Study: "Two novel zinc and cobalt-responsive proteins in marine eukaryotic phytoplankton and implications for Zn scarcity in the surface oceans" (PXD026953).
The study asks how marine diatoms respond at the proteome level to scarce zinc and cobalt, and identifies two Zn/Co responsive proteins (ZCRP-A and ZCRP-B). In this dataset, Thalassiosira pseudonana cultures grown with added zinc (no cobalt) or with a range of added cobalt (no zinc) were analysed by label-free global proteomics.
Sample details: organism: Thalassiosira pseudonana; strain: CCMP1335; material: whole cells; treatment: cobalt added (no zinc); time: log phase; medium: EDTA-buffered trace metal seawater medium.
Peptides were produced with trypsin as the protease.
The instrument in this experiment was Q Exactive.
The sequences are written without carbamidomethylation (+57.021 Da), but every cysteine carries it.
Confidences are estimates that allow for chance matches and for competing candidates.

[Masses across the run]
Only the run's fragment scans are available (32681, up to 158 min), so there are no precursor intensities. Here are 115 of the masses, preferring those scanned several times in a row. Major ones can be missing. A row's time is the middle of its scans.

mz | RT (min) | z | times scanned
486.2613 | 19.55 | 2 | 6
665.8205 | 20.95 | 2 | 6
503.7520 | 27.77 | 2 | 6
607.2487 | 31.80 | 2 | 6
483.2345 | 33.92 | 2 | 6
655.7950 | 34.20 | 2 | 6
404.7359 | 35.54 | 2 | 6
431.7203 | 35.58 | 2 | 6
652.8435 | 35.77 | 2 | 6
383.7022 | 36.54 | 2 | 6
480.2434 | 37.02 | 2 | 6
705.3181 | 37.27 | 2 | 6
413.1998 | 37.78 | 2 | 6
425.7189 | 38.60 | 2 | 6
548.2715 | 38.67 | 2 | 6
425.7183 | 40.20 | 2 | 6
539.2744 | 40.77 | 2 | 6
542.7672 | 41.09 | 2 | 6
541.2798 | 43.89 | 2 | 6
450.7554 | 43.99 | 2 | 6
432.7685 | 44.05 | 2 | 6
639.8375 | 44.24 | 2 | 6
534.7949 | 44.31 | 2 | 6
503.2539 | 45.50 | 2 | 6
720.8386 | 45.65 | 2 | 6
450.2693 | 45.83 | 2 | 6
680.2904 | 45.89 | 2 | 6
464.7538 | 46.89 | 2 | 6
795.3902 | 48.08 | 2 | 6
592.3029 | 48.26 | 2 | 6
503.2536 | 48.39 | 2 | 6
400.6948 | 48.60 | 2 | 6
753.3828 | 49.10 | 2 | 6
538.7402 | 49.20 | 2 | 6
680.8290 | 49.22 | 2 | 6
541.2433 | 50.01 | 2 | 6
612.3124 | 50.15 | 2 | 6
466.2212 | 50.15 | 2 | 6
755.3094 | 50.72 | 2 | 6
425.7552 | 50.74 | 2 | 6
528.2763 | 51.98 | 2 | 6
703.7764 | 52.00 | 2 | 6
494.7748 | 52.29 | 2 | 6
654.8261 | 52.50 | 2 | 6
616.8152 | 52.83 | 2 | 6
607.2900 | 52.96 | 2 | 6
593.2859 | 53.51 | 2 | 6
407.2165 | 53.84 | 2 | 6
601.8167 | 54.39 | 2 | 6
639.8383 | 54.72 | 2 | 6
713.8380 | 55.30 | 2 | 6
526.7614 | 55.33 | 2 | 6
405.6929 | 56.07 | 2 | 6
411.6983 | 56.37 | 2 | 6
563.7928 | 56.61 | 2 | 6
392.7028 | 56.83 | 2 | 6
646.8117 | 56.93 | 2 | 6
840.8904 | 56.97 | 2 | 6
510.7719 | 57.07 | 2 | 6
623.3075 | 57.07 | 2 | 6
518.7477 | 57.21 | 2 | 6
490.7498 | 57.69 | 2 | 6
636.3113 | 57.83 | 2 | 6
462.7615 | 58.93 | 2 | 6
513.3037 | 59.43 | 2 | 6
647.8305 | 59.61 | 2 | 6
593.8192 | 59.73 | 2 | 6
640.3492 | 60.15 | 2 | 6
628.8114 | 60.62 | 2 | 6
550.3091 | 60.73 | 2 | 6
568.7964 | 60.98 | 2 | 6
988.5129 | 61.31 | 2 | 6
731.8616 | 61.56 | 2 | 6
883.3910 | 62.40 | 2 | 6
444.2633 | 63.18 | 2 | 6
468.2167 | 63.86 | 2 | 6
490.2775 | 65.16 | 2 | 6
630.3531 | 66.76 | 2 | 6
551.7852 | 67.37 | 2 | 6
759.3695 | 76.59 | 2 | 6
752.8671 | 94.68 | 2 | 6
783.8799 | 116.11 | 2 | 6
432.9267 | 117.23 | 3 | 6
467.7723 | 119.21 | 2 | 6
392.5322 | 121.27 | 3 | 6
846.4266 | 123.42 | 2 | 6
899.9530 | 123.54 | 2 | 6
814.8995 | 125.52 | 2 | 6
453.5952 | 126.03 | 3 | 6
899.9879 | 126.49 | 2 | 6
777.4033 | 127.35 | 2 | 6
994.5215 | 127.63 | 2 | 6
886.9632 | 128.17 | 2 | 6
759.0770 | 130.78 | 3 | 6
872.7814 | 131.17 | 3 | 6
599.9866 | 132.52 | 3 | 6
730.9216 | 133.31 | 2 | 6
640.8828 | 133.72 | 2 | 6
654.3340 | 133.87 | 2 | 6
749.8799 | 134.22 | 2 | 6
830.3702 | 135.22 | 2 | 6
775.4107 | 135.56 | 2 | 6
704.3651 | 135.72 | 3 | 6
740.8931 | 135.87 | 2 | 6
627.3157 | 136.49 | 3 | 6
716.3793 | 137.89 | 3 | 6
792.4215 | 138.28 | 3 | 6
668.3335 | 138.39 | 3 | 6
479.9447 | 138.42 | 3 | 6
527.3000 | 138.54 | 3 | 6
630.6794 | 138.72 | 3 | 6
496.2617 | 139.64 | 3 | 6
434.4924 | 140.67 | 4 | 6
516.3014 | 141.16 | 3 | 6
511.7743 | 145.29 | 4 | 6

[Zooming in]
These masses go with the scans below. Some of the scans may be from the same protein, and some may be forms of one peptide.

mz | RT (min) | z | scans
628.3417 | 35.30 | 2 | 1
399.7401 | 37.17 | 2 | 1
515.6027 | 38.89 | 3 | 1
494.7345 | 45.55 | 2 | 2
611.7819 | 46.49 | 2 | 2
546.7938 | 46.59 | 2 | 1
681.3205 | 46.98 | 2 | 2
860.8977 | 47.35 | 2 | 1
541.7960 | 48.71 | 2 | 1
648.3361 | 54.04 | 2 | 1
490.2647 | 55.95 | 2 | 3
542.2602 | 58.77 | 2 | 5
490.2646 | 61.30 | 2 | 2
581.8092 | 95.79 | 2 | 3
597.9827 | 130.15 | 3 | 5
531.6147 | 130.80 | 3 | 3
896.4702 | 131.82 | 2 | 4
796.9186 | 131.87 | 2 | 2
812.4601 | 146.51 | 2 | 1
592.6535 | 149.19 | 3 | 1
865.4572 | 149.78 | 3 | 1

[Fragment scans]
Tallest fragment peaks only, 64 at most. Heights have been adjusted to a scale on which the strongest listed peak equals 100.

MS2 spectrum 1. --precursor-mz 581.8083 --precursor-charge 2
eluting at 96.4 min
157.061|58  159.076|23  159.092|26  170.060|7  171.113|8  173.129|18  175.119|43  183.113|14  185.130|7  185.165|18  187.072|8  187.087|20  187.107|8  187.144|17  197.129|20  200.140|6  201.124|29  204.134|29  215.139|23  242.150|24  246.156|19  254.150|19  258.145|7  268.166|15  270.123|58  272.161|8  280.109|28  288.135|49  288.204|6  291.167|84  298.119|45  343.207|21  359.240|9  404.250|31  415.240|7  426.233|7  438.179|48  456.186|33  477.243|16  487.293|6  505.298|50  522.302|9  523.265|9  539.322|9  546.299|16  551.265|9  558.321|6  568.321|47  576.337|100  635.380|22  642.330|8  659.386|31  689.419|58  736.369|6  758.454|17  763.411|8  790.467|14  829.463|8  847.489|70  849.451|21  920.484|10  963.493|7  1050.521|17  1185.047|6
Fragment annotation:
| m/z | ion |
|---|---|
| 159.076 | int GT |
| 159.092 | immonium W |
| 173.129 | int IS-CO |
| 183.113 | int IS-H2O |
| 185.130 | int LA |
| 187.107 | y2-NH3 |
| 187.144 | int TL-CO |
| 197.129 | int TL-H2O |
| 201.124 | int IS |
| 204.134 | y2 |
| 215.139 | int TL |
| 254.150 | int GTL-H2O |
| 258.145 | int ISG |
| 272.161 | int GTL |
| 288.135 | a2 |
| 291.167 | y3 |
| 298.119 | b2-H2O |
| 404.250 | y4 |
| 415.240 | y9-H2O++ |
| 456.186 | b4-H2O |
| 505.298 | y5 |
| 558.321 | y6-H2O |
| 576.337 | y6 |
| 689.419 | y7 |
| 790.467 | y8 |
| 847.489 | y9 |
Ranking: {"EWGTLATISGK": "confident"}
From: Tp-RedCAP (A0ABF7PQ86, Thalassiosira pseudonana)

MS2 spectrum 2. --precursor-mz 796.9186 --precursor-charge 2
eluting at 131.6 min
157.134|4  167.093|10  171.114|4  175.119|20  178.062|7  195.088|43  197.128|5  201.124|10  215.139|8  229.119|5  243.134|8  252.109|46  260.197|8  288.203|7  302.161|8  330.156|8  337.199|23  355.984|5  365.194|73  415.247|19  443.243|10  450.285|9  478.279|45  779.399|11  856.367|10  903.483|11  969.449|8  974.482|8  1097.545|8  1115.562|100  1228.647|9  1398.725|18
Fragment annotation:
| m/z | ion |
|---|---|
| 167.093 | a2 |
| 171.114 | int GL |
| 195.088 | b2 |
| 197.128 | int TL-H2O |
| 201.124 | int LD-CO |
| 215.139 | int TL |
| 229.119 | int LD |
| 252.109 | b3 |
| 260.197 | y2 |
| 337.199 | a4 |
| 365.194 | b4 |
| 443.243 | y8-H2O++ |
| 450.285 | a5 |
| 478.279 | b5 |
| 903.483 | y8 |
| 1097.545 | y10-H2O |
| 1115.562 | y10 |
| 1228.647 | y11 |
Ranking: {"GHGLIPDADQTLDLK": "fairly confident"}
From: Tp-RedCAP (A0ABF7PQ86, Thalassiosira pseudonana)

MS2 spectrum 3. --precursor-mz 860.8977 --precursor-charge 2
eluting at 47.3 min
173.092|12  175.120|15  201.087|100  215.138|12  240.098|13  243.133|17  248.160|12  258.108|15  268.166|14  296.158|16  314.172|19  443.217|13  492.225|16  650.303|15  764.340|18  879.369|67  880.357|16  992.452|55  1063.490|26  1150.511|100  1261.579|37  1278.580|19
Fragment annotation:
| m/z | ion |
|---|---|
| 173.092 | a2 |
| 201.087 | b2 |
| 215.138 | int LE-CO |
| 240.098 | int EQ-H2O |
| 243.133 | int LE |
| 248.160 | y2 |
| 258.108 | int EQ |
| 296.158 | b3-H2O |
| 314.172 | b3 |
| 443.217 | b4 |
| 492.225 | y4 |
| 650.303 | y6 |
| 764.340 | y7 |
| 879.369 | y8 |
| 992.452 | y9 |
| 1063.490 | y10 |
| 1150.511 | y11 |
| 1278.580 | y12 |
Ranking: {"EALEQSAIDNSADETK": "confident"}
From: CCT-beta (THAPSDRAFT_33432, B8C0D6, Thalassiosira pseudonana)

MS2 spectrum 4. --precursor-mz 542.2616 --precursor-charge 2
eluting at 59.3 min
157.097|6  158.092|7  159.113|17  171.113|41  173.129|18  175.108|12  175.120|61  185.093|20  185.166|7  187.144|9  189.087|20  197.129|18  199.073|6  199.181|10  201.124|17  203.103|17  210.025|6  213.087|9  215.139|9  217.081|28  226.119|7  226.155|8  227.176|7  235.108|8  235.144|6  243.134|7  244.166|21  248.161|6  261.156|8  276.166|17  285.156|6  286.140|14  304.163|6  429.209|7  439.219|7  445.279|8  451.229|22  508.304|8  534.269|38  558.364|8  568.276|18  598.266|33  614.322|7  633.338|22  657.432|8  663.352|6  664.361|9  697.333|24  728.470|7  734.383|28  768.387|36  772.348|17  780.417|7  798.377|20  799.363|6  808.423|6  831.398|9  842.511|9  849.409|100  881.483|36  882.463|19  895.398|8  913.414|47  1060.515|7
Fragment annotation:
| m/z | ion |
|---|---|
| 158.092 | y1-NH3 |
| 171.113 | b2 |
| 175.120 | y1 |
| 286.140 | b3 |
| 304.163 | y2 |
| 451.229 | y3 |
| 534.269 | y4-CH4SO |
| 598.266 | y4 |
| 633.338 | y5-CH4SO |
| 697.333 | y5 |
| 734.383 | y6-CH4SO |
| 798.377 | y6 |
| 849.409 | y7-CH4SO |
| 895.398 | y7-H2O |
| 913.414 | y7 |
Ranking: {"GIDTVM[Oxidation]FER": "confident"}
From: Geranylgeranyl diphosphate reductase, chloroplastic (THAPSDRAFT_10234, B8CDB3, Thalassiosira pseudonana)

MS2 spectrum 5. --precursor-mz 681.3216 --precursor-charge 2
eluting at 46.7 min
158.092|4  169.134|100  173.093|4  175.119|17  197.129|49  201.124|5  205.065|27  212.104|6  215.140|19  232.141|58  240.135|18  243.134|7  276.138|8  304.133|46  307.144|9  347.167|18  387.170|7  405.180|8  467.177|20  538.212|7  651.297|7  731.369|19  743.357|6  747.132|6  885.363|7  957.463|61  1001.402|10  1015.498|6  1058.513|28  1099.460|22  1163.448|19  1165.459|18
Fragment annotation:
| m/z | ion |
|---|---|
| 158.092 | y1-NH3 |
| 175.119 | y1 |
| 201.124 | int VT |
| 205.065 | b2 |
| 215.140 | int EL-CO |
| 232.141 | y2 |
| 240.135 | b3-CH4SO |
| 243.134 | int EL |
| 276.138 | a3 |
| 304.133 | b3 |
| 347.167 | y3 |
| 387.170 | b4-H2O |
| 405.180 | b4 |
| 731.369 | y7 |
| 957.463 | y9 |
| 1058.513 | y10 |
Ranking: {"M[Oxidation]GVTPEAELAN[Deamidated]GR": "confident"}
From: Tp-RedCAP (A0ABF7PQ86, Thalassiosira pseudonana)

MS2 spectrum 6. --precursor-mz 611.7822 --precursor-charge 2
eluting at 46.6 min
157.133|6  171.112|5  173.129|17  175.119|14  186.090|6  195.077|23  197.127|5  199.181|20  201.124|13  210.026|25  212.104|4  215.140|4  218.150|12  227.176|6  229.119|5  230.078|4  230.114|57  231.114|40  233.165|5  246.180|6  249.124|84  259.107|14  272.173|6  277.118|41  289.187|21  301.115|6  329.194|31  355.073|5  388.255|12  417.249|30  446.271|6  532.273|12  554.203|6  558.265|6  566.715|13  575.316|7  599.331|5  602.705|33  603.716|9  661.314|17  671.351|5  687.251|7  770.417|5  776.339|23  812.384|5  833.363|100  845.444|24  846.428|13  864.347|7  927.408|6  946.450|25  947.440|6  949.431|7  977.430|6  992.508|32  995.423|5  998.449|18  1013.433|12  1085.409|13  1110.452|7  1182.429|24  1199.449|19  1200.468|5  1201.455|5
Fragment annotation:
| m/z | ion |
|---|---|
| 246.180 | y2 |
| 249.124 | a2 |
| 259.107 | b2-H2O |
| 277.118 | b2 |
| 417.249 | y4 |
| 532.273 | y5 |
| 661.314 | y6 |
| 776.339 | y7 |
| 833.363 | y8 |
| 946.450 | y9 |
Ranking: {"EFIGDEDGNVK": "confident"}
From: Glutamate synthase (gltD, B8C4A8, Thalassiosira pseudonana)

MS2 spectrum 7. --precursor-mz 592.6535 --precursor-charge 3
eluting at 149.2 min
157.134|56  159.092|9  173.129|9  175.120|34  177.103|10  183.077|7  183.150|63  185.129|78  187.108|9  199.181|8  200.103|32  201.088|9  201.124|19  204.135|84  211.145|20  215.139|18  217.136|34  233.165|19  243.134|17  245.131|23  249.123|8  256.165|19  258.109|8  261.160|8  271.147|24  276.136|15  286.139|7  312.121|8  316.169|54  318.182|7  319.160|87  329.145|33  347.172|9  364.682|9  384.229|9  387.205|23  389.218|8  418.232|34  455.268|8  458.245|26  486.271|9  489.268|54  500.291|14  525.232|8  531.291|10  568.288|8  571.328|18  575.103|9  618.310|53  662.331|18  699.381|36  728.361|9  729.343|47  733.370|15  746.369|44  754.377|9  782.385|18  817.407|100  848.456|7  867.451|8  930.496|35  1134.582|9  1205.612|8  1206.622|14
Fragment annotation:
| m/z | ion |
|---|---|
| 157.134 | a2 |
| 183.077 | int EA-H2O |
| 185.129 | b2 |
| 187.108 | y2-NH3 |
| 200.103 | int AQ |
| 201.088 | int EA |
| 204.135 | y2 |
| 217.136 | int ML-CO |
| 233.165 | int FL-CO |
| 245.131 | int ML |
| 256.165 | int LAA |
| 258.109 | int QE |
| 261.160 | int FL |
| 276.136 | int AGF |
| 286.139 | int AVD |
| 316.169 | b3 |
| 318.182 | int GFL |
| 319.160 | y3 |
| 329.145 | int AQE |
| 347.172 | int AAGF |
| 364.682 | y7-H2O++ |
| 387.205 | int AMLA |
| 389.218 | int AGFL |
| 418.232 | y4 |
| 489.268 | y5 |
| 500.291 | b5 |
| 571.328 | b6 |
| 618.310 | y6 |
| 699.381 | b8 |
| 728.361 | y7-H2O |
| 729.343 | y7-NH3 |
| 746.369 | y7 |
| 817.407 | y8 |
| 930.496 | y9 |
| 1134.582 | y11 |
| 1205.612 | y12 |
Ranking: {"LAMLAAAGFLAQEAVDGK": "confident"}
From: Fucoxanthin chlorophyll a/c protein, LI818 clade (Lhcx2, B8CGG2, Thalassiosira pseudonana)

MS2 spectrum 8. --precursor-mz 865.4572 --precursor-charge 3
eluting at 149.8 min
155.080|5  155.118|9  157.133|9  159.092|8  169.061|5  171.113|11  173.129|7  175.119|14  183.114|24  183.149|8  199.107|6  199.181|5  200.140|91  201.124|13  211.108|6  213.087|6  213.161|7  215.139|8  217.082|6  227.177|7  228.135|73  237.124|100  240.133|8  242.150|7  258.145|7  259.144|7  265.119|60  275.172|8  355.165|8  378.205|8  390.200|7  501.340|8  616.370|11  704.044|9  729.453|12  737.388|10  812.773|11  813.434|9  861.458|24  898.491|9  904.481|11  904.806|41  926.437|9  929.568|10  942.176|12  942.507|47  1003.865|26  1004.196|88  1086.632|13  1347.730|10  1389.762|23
Fragment annotation:
| m/z | ion |
|---|---|
| 237.124 | a2 |
| 258.145 | y2-NH3 |
| 265.119 | b2 |
| 275.172 | y2 |
| 378.205 | b3 |
| 501.340 | y4 |
| 616.370 | y5 |
| 729.453 | y6 |
| 929.568 | y8 |
Ranking: {"TYLADYDKLYGPTYTVLDILQK at M+1": "fairly confident"}
From: Geranylgeranyl diphosphate reductase, chloroplastic (THAPSDRAFT_10234, B8CDB3, Thalassiosira pseudonana)

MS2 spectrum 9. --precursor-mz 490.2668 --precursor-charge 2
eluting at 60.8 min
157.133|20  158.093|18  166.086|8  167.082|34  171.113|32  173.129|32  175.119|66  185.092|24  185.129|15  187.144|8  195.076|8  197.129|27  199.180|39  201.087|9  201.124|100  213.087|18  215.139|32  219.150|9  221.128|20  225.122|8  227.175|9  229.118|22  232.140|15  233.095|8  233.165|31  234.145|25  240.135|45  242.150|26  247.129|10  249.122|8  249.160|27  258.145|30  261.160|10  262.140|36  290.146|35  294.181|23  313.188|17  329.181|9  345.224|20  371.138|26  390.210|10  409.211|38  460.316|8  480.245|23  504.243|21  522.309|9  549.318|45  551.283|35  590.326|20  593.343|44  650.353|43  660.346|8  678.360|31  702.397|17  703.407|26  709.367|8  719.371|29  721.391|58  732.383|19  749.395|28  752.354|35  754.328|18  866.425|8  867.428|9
Fragment annotation:
| m/z | ion |
|---|---|
| 158.093 | y1-NH3 |
| 175.119 | y1 |
| 522.309 | y4 |
| 593.343 | y5 |
Ranking: {"GETVAAYIR": "fairly confident"}
From: Uncharacterized protein (THAPSDRAFT_25861, B8CGE1, Thalassiosira pseudonana)

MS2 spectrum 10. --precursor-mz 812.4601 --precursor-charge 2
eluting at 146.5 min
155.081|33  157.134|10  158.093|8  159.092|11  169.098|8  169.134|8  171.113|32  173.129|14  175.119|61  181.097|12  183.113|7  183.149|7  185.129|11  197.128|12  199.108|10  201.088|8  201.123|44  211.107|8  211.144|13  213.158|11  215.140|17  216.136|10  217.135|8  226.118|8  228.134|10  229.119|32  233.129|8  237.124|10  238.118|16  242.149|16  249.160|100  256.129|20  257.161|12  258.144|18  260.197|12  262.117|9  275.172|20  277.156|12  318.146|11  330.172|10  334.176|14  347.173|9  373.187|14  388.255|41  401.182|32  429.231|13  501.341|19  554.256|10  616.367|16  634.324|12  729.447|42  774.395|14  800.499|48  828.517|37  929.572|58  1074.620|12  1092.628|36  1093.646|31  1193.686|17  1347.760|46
Fragment annotation:
| m/z | ion |
|---|---|
| 155.081 | int GP |
| 171.113 | int PT-CO |
| 173.129 | int TV-CO |
| 181.097 | int PT-H2O |
| 183.113 | int TV-H2O |
| 199.108 | int PT |
| 201.123 | int TV |
| 213.158 | int VL |
| 229.119 | int LD |
| 238.118 | int GPT-H2O |
| 242.149 | int LQ |
| 249.160 | a2 |
| 256.129 | int GPT |
| 257.161 | y2-H2O |
| 258.144 | y2-NH3 |
| 275.172 | y2 |
| 277.156 | b2 |
| 318.146 | int YGP |
| 334.176 | b3 |
| 388.255 | y3 |
| 501.341 | y4 |
| 616.367 | y5 |
| 729.447 | y6 |
| 828.517 | y7 |
| 929.572 | y8 |
| 1074.620 | y9-H2O |
| 1092.628 | y9 |
| 1193.686 | y10 |
| 1347.760 | y12 |
Ranking: {"LYGPTYTVLDILQK": "leaning", "LYGPTYTVLDLLQK": "doubtful"}
From: Geranylgeranyl diphosphate reductase, chloroplastic (THAPSDRAFT_10234, B8CDB3, Thalassiosira pseudonana)

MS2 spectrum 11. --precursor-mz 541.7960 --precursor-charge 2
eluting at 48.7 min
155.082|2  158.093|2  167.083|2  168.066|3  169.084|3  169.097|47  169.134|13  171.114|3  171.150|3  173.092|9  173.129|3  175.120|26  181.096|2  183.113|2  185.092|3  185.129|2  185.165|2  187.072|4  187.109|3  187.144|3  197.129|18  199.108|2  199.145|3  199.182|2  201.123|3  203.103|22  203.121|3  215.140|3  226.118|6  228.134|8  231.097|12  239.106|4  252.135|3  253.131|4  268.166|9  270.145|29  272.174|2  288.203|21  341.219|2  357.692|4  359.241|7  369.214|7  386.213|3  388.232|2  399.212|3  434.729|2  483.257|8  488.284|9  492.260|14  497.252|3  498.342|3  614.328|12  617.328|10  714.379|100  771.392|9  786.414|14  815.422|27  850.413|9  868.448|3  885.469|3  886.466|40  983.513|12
Fragment annotation:
| m/z | ion |
|---|---|
| 155.082 | int AT-H2O |
| 158.093 | y1-NH3 |
| 169.097 | int PA |
| 169.134 | a2 |
| 171.114 | int TP-CO |
| 173.092 | int AT |
| 175.120 | y1 |
| 181.096 | int TP-H2O |
| 185.129 | int AL |
| 197.129 | b2 |
| 199.108 | int TP |
| 252.135 | int PAT-H2O |
| 268.166 | b3 |
| 270.145 | int PAT |
| 288.203 | y2 |
| 341.219 | a4 |
| 357.692 | y6++ |
| 359.241 | y3 |
| 369.214 | b4 |
| 399.212 | y7-H2O++ |
| 434.729 | y8-H2O++ |
| 483.257 | y9-H2O++ |
| 488.284 | y4 |
| 492.260 | y9++ |
| 617.328 | y5 |
| 714.379 | y6 |
| 815.422 | y7 |
| 868.448 | y8-H2O |
| 886.466 | y8 |
| 983.513 | y9 |
Ranking: {"VPATPEEALR": "confident"}
From: Rab GDP dissociation inhibitor (THAPSDRAFT_26136, B8BVN8, Thalassiosira pseudonana)

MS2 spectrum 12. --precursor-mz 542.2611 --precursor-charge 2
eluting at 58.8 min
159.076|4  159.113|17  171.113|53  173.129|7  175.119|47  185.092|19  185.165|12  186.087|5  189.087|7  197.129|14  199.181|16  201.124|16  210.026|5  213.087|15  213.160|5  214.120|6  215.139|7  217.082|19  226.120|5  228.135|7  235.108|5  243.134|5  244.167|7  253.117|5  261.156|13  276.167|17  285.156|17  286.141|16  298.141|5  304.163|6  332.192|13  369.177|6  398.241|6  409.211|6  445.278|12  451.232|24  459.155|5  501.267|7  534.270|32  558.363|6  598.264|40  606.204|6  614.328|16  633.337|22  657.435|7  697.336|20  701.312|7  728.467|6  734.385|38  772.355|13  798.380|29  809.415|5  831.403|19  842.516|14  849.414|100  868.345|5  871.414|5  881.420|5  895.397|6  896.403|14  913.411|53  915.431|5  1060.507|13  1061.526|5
The same precursor as scan 4. Recurring here: scan 4's b3, y1, y2, y3, y4, y5, y6 and y7.
Fragment annotation:
| m/z | ion |
|---|---|
| 171.113 | b2 |
| 175.119 | y1 |
| 286.141 | b3 |
| 304.163 | y2 |
| 369.177 | b4-H2O |
| 451.232 | y3 |
| 534.270 | y4-CH4SO |
| 598.264 | y4 |
| 633.337 | y5-CH4SO |
| 697.336 | y5 |
| 734.385 | y6-CH4SO |
| 798.380 | y6 |
| 849.414 | y7-CH4SO |
| 895.397 | y7-H2O |
| 913.411 | y7 |
Ranking: {"GIDTVM[Oxidation]FER": "confident"}
From: Geranylgeranyl diphosphate reductase, chloroplastic (THAPSDRAFT_10234, B8CDB3, Thalassiosira pseudonana)

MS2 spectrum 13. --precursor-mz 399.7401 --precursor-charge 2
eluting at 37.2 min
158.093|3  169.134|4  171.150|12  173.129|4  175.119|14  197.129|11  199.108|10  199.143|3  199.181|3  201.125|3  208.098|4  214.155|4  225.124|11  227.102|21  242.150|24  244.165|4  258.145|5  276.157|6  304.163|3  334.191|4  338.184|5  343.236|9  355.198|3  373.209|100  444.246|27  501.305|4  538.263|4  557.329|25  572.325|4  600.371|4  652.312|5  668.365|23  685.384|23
Fragment annotation:
| m/z | ion |
|---|---|
| 199.108 | int PE-CO |
| 214.155 | a2 |
| 225.124 | b2-NH3 |
| 227.102 | int PE |
| 242.150 | b2 |
| 258.145 | y2-H2O |
| 276.157 | y2 |
| 334.191 | y6-H2O++ |
| 355.198 | y3-H2O |
| 373.209 | y3 |
| 444.246 | y4 |
| 557.329 | y5 |
| 668.365 | y6-NH3 |
| 685.384 | y6 |
Ranking: {"IQLAPEK": "confident"}
From: Autophagy-related protein (THAPSDRAFT_32176, B8BTK4, Thalassiosira pseudonana)

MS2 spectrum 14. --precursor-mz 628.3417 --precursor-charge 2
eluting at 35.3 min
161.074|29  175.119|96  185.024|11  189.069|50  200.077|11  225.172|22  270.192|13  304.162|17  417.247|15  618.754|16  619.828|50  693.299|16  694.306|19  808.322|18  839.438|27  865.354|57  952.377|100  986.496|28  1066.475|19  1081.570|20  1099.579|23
Fragment annotation:
| m/z | ion |
|---|---|
| 175.119 | y1 |
| 270.192 | b2 |
| 304.162 | y2 |
| 417.247 | y3 |
| 619.828 | precursor-NH3++ |
| 839.438 | b7 |
| 986.496 | y8 |
| 1081.570 | b9 |
| 1099.579 | y9 |
Ranking: {"RLPTQNEIER": "confident"}
From: Geranylgeranyl diphosphate reductase, chloroplastic (THAPSDRAFT_10234, B8CDB3, Thalassiosira pseudonana)

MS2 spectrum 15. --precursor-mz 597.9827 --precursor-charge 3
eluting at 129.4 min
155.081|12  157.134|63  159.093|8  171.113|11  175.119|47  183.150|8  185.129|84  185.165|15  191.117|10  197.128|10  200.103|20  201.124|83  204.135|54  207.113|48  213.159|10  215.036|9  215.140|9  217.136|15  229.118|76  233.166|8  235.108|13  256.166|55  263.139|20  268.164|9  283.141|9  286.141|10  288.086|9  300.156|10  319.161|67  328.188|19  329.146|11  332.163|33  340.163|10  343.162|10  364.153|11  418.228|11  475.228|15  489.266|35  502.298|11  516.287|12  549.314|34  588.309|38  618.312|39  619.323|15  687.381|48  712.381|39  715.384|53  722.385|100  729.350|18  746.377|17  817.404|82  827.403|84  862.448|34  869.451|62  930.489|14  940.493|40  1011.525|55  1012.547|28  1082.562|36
Relative to scan 7, the neutral mass is about 15.99 Da heavier. Recurring here: that scan's y2, y3, y4, y5, y6, y7, y8 and y9. Moved by the same mass: that scan's b3 to 332.163, b5 to 516.287, b8 to 715.384.
Fragment annotation:
| m/z | ion |
|---|---|
| 157.134 | a2 |
| 185.129 | b2 |
| 200.103 | int AAG |
| 204.135 | y2 |
| 256.166 | int LAA |
| 268.164 | b3-CH4SO |
| 286.141 | int AVD |
| 300.156 | int EAV |
| 319.161 | y3 |
| 329.146 | int AQE |
| 332.163 | b3 |
| 343.162 | int AVDG |
| 418.228 | y4 |
| 489.266 | y5 |
| 516.287 | b5 |
| 618.312 | y6 |
| 687.381 | a8 |
| 715.384 | b8 |
| 722.385 | y15-NH3++ |
| 729.350 | y7-NH3 |
| 746.377 | y7 |
| 817.404 | y8 |
| 862.448 | b9 |
| 930.489 | y9 |
Ranking: {"LAM[Oxidation]LAAAGFLAQEAVDGK": "confident"}
From: Fucoxanthin chlorophyll a/c protein, LI818 clade (Lhcx2, B8CGG2, Thalassiosira pseudonana)

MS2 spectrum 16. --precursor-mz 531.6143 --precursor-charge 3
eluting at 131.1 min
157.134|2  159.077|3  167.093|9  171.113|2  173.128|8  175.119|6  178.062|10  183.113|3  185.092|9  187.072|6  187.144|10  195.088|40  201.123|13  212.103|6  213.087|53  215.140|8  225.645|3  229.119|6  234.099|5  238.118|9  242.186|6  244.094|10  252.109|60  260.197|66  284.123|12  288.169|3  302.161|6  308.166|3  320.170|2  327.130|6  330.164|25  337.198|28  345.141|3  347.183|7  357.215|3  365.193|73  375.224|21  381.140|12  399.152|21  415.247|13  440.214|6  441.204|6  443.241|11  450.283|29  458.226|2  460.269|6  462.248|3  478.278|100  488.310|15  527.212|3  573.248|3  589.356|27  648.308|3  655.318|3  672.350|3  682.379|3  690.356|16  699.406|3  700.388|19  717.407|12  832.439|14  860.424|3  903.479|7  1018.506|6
Same neutral mass as scan 2, at another charge and at about the same time. The peaks in common include that scan's b2, b3, b4, b5, y2 and y8.
Fragment annotation:
| m/z | ion |
|---|---|
| 159.077 | int DA-CO |
| 167.093 | a2 |
| 171.113 | int GL |
| 185.092 | int PD-CO |
| 187.072 | int DA |
| 187.144 | int TL-CO |
| 195.088 | b2 |
| 201.123 | int LD-CO |
| 213.087 | int PD |
| 215.140 | int TL |
| 229.119 | int LD |
| 234.099 | b3-H2O |
| 242.186 | y2-H2O |
| 244.094 | int DQ |
| 252.109 | b3 |
| 260.197 | y2 |
| 284.123 | int PDA |
| 288.169 | b6++ |
| 327.130 | int DQT-H2O |
| 330.164 | int TLD |
| 337.198 | a4 |
| 345.141 | int DQT |
| 347.183 | b4-H2O |
| 357.215 | y3-H2O |
| 365.193 | b4 |
| 375.224 | y3 |
| 399.152 | int PDAD |
| 443.241 | y8-H2O++ |
| 450.283 | a5 |
| 458.226 | int DQTL |
| 460.269 | b5-H2O |
| 478.278 | b5 |
| 488.310 | y4 |
| 527.212 | int PDADQ |
| 589.356 | y5 |
| 672.350 | b7-H2O |
| 690.356 | b7 |
| 699.406 | y6-H2O |
| 700.388 | y6-NH3 |
| 832.439 | y7 |
| 903.479 | y8 |
| 1018.506 | y9 |
Ranking: {"GHGLIPDADQTLDLK": "confident"}
From: Tp-RedCAP (A0ABF7PQ86, Thalassiosira pseudonana)

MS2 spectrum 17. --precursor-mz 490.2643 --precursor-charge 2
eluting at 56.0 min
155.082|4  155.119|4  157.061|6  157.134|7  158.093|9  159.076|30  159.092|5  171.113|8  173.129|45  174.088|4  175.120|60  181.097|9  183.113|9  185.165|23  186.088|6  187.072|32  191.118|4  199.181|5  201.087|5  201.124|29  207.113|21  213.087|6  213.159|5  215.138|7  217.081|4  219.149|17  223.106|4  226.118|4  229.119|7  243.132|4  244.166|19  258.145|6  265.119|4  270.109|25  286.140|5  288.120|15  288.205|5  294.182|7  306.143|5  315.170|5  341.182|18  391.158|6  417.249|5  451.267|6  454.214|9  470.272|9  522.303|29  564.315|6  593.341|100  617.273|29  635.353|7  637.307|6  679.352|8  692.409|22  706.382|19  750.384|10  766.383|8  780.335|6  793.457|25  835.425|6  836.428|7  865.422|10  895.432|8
The same precursor as scan 9, but 5 min earlier. The peaks in common include scan 9's y1, y4 and y5.
Fragment annotation:
| m/z | ion |
|---|---|
| 158.093 | y1-NH3 |
| 159.076 | a2 |
| 171.113 | int VA |
| 173.129 | int TV-CO |
| 175.120 | y1 |
| 183.113 | int TV-H2O |
| 187.072 | b2 |
| 201.124 | int TV |
| 270.109 | b3-H2O |
| 288.120 | b3 |
| 288.205 | y2 |
| 306.143 | int AAY |
| 451.267 | y3 |
| 522.303 | y4 |
| 593.341 | y5 |
| 692.409 | y6 |
| 793.457 | y7 |
Ranking: {"GETVAAYIR": "confident"}
From: Uncharacterized protein (THAPSDRAFT_25861, B8CGE1, Thalassiosira pseudonana)

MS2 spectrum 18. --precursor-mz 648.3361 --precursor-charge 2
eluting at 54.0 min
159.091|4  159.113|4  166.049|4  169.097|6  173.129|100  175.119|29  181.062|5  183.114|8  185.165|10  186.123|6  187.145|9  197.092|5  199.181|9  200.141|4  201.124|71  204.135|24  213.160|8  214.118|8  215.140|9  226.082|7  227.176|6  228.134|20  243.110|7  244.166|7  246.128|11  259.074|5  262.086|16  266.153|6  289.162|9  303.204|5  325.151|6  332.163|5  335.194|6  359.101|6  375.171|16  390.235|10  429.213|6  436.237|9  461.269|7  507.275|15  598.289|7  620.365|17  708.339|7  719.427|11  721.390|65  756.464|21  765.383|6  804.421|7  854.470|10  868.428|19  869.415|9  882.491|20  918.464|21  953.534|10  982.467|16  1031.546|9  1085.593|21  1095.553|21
Fragment annotation:
| m/z | ion |
|---|---|
| 173.129 | a2 |
| 183.114 | b2-H2O |
| 185.165 | int VL-CO |
| 186.123 | y2-H2O |
| 200.141 | int LN-CO |
| 201.124 | b2 |
| 204.135 | y2 |
| 213.160 | int VL |
| 228.134 | int LN |
| 262.086 | int NM[Oxidation] |
| 303.204 | y3 |
| 332.163 | int PYA |
| 375.171 | int LNM[Oxidation] |
| 390.235 | y4 |
| 461.269 | y5 |
| 721.390 | y7 |
| 868.428 | y8 |
| 918.464 | y9-CH4SO |
| 982.467 | y9 |
| 1095.553 | y10 |
Ranking: {"TVLNM[Oxidation]PYASVGK": "confident"}
From: Uncharacterized protein (THAPSDRAFT_25861, B8CGE1, Thalassiosira pseudonana)
Probable second peptide in the scan: VNQAYVIATSTK (2+), giving b2 214.118, y3 335.194, y5 507.275, y6 620.365, y7 719.427, y8 882.491, y9 953.534

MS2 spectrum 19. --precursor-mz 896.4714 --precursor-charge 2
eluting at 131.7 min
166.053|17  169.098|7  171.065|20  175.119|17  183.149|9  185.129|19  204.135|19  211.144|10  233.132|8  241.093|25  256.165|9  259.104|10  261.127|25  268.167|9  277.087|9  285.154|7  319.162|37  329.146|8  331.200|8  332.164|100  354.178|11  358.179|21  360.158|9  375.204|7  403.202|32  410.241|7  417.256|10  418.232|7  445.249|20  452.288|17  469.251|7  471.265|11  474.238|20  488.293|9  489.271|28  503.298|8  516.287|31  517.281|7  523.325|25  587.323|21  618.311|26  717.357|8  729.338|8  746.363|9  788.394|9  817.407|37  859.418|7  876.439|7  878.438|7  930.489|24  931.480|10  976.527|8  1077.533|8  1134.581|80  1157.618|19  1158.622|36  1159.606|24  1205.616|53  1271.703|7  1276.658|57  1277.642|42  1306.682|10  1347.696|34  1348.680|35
Same neutral mass as scan 15, at another charge, but 2 min later. Shared peaks include that scan's y2, y3, y4, y5, y6, y7, y8 and y9.
Fragment annotation:
| m/z | ion |
|---|---|
| 185.129 | b2 |
| 204.135 | y2 |
| 233.132 | int M[Oxidation]L-CO |
| 256.165 | int LAA |
| 261.127 | int M[Oxidation]L |
| 268.167 | b3-CH4SO |
| 319.162 | y3 |
| 329.146 | int AQE |
| 332.164 | b3 |
| 403.202 | int AM[Oxidation]LA |
| 417.256 | a4 |
| 418.232 | y4 |
| 445.249 | b4 |
| 452.288 | b5-CH4SO |
| 488.293 | a5 |
| 489.271 | y5 |
| 516.287 | b5 |
| 523.325 | b6-CH4SO |
| 587.323 | b6 |
| 618.311 | y6 |
| 729.338 | y7-NH3 |
| 746.363 | y7 |
| 817.407 | y8 |
| 930.489 | y9 |
| 1134.581 | y11 |
| 1157.618 | b12-NH3 |
| 1205.616 | y12 |
| 1276.658 | y13 |
| 1347.696 | y14 |
Ranking: {"LAM[Oxidation]LAAAGFLAQEAVDGK": "confident"}
From: Fucoxanthin chlorophyll a/c protein, LI818 clade (Lhcx2, B8CGG2, Thalassiosira pseudonana)

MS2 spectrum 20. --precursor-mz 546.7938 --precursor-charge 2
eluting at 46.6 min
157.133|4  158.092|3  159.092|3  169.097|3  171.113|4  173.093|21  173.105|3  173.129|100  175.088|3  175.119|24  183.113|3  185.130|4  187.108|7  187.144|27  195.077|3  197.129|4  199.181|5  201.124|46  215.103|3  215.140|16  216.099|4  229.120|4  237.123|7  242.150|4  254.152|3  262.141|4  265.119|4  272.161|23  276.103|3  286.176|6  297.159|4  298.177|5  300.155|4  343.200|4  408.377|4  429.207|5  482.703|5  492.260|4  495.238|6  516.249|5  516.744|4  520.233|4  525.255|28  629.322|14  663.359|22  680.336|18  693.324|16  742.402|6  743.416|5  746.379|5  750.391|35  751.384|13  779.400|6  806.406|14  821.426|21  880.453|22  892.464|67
Fragment annotation:
| m/z | ion |
|---|---|
| 158.092 | y1-NH3 |
| 171.113 | int VA |
| 173.129 | a2 |
| 175.119 | y1 |
| 183.113 | b2-H2O |
| 201.124 | b2 |
| 216.099 | int ASG |
| 242.150 | int VAA |
| 254.152 | b3-H2O |
| 272.161 | b3 |
| 343.200 | b4 |
| 629.322 | b8 |
| 663.359 | y7 |
| 750.391 | y8 |
| 821.426 | y9 |
| 892.464 | y10 |
Ranking: {"TVAASGAAAAFR": "confident"}
From: Mitochondrial carrier protein (THAPSDRAFT_8426, B8C9G2, Thalassiosira pseudonana)

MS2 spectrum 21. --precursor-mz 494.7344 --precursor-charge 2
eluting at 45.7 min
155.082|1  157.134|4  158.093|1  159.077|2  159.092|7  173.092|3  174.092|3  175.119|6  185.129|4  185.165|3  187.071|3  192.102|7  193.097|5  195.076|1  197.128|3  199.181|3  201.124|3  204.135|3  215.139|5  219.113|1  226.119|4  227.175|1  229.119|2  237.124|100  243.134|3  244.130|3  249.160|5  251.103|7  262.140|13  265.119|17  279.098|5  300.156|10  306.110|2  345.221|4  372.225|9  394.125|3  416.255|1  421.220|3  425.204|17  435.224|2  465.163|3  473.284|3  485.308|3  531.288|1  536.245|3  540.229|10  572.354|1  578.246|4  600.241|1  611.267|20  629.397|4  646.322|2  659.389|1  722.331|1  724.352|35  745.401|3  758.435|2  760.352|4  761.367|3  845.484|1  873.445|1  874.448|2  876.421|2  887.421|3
Fragment annotation:
| m/z | ion |
|---|---|
| 157.134 | int LA-CO |
| 159.077 | int AD-CO |
| 185.129 | int LA |
| 187.071 | int AD |
| 237.124 | a2 |
| 244.130 | y2-H2O |
| 251.103 | int DY-CO |
| 262.140 | y2 |
| 265.119 | b2 |
| 279.098 | int DY |
| 300.156 | int LAD |
| 394.125 | int DYD |
| 425.204 | y3 |
| 465.163 | int ADYD |
| 540.229 | y4 |
| 611.267 | y5 |
| 724.352 | y6 |
| 887.421 | y7 |
Ranking: {"TYLADYDK": "confident"}
From: Geranylgeranyl diphosphate reductase, chloroplastic (THAPSDRAFT_10234, B8CDB3, Thalassiosira pseudonana)

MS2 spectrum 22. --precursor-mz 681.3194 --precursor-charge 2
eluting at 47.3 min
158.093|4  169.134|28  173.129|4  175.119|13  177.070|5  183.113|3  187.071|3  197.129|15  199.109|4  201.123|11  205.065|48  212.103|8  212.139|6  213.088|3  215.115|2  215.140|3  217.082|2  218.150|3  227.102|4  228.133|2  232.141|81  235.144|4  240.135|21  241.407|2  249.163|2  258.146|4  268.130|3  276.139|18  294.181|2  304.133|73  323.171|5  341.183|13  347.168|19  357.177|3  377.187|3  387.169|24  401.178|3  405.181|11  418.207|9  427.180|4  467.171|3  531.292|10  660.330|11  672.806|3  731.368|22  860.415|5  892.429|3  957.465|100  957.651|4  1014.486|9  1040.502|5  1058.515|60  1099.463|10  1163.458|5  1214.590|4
Same precursor as scan 5. The peaks in common include that scan's b3, b4, y1, y2, y3, y7, y9 and y10.
Fragment annotation:
| m/z | ion |
|---|---|
| 158.093 | y1-NH3 |
| 173.129 | int VT-CO |
| 175.119 | y1 |
| 177.070 | a2 |
| 183.113 | int VT-H2O |
| 187.071 | int AN[Deamidated] |
| 199.109 | int TP |
| 201.123 | int VT |
| 205.065 | b2 |
| 215.115 | y2-NH3 |
| 227.102 | int PE |
| 232.141 | y2 |
| 240.135 | b3-CH4SO |
| 258.146 | int GVT |
| 276.139 | a3 |
| 304.133 | b3 |
| 341.183 | b4-CH4SO |
| 347.168 | y3 |
| 357.177 | int LAN[Deamidated]G |
| 377.187 | a4 |
| 387.169 | b4-H2O |
| 401.178 | y4-NH3 |
| 405.181 | b4 |
| 418.207 | y4 |
| 427.180 | int PEAE |
| 531.292 | y5 |
| 660.330 | y6 |
| 672.806 | precursor-NH3++ |
| 731.368 | y7 |
| 860.415 | y8 |
| 957.465 | y9 |
| 1040.502 | y10-H2O |
| 1058.515 | y10 |
Ranking: {"M[Oxidation]GVTPEAELAN[Deamidated]GR": "confident"}
From: Tp-RedCAP (A0ABF7PQ86, Thalassiosira pseudonana)

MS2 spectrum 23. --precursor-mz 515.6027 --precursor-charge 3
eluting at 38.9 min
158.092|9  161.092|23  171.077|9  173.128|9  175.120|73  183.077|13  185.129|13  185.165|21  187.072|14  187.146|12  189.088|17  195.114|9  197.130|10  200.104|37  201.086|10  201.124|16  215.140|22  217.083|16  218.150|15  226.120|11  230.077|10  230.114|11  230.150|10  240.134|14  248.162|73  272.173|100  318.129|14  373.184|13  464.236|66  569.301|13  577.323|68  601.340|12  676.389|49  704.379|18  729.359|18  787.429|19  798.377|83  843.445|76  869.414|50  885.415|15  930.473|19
Fragment annotation:
| m/z | ion |
|---|---|
| 173.128 | int IS-CO |
| 187.072 | int DA |
| 189.088 | a2 |
| 197.130 | int PV |
| 201.124 | int IS |
| 217.083 | b2 |
| 230.077 | int ND |
| 230.150 | y2-H2O |
| 248.162 | y2 |
| 318.129 | int SET |
| 373.184 | b3 |
| 464.236 | y4 |
| 569.301 | b5 |
| 577.323 | y5 |
| 676.389 | y6 |
| 798.377 | b7 |
| 869.414 | b8 |
Ranking: {"TDRPVNDAVISETK": "confident"}
From: Serine-threonine kinase receptor-associated protein (THAPSDRAFT_26686, B8BQX0, Thalassiosira pseudonana)

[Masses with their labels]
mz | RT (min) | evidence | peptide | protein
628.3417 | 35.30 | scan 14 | RLPTQNEIER | Geranylgeranyl diphosphate reductase, chloroplastic (B8CDB3)
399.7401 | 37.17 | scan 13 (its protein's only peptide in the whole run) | IQLAPEK | Autophagy-related protein (B8BTK4) (rests on one peptide)
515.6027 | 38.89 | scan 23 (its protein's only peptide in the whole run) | TDRPVNDAVISETK | Serine-threonine kinase receptor-associated protein (B8BQX0) (rests on one peptide)
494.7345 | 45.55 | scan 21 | TYLADYDK | Geranylgeranyl diphosphate reductase, chloroplastic (B8CDB3)
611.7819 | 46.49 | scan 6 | EFIGDEDGNVK | gltD
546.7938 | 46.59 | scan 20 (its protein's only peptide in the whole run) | TVAASGAAAAFR | Mitochondrial carrier protein (B8C9G2) (rests on one peptide)
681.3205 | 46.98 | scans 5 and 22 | M[Oxidation]GVTPEAELAN[Deamidated]GR | Tp-RedCAP (A0ABF7PQ86)
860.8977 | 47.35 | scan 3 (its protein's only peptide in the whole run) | EALEQSAIDNSADETK | CCT-beta (B8C0D6) (rests on one peptide)
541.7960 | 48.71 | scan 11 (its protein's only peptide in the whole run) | VPATPEEALR | Rab GDP dissociation inhibitor (B8BVN8) (rests on one peptide)
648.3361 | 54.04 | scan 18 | TVLNM[Oxidation]PYASVGK | Uncharacterized protein (B8CGE1)
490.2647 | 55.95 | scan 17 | GETVAAYIR | Uncharacterized protein (B8CGE1)
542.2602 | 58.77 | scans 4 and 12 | GIDTVM[Oxidation]FER | Geranylgeranyl diphosphate reductase, chloroplastic (B8CDB3)
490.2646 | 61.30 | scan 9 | GETVAAYIR | Uncharacterized protein (B8CGE1)
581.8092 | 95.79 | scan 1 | EWGTLATISGK | Tp-RedCAP (A0ABF7PQ86)
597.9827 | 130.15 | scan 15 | LAM[Oxidation]LAAAGFLAQEAVDGK | Lhcx2
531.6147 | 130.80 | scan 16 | GHGLIPDADQTLDLK | Tp-RedCAP (A0ABF7PQ86)
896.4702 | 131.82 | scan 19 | LAM[Oxidation]LAAAGFLAQEAVDGK | Lhcx2
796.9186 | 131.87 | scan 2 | GHGLIPDADQTLDLK | Tp-RedCAP (A0ABF7PQ86)
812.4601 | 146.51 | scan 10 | LYGPTYTVLDILQK (I or L uncertain) | Geranylgeranyl diphosphate reductase, chloroplastic (B8CDB3)
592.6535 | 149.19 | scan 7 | LAMLAAAGFLAQEAVDGK | Lhcx2
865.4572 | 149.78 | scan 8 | TYLADYDKLYGPTYTVLDILQK at M+1 | Geranylgeranyl diphosphate reductase, chloroplastic (B8CDB3)

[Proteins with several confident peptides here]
- Scans 1, 2, 5, 16 and 22: 3 peptides of Tp-RedCAP (A0ABF7PQ86, Thalassiosira pseudonana). These scans cover residues 51-76 and 140-152 of its 185 residues.
- Scans 4, 8, 10, 12, 14 and 21: 5 peptides of Geranylgeranyl diphosphate reductase, chloroplastic (THAPSDRAFT_10234, B8CDB3, Thalassiosira pseudonana). These scans cover residues 26-34 and 319-350 of its 426 residues.
- Scans 9, 17 and 18: 2 peptides of Uncharacterized protein (THAPSDRAFT_25861, B8CGE1, Thalassiosira pseudonana). These scans cover residues 124-132 and 289-300 of its 325 residues.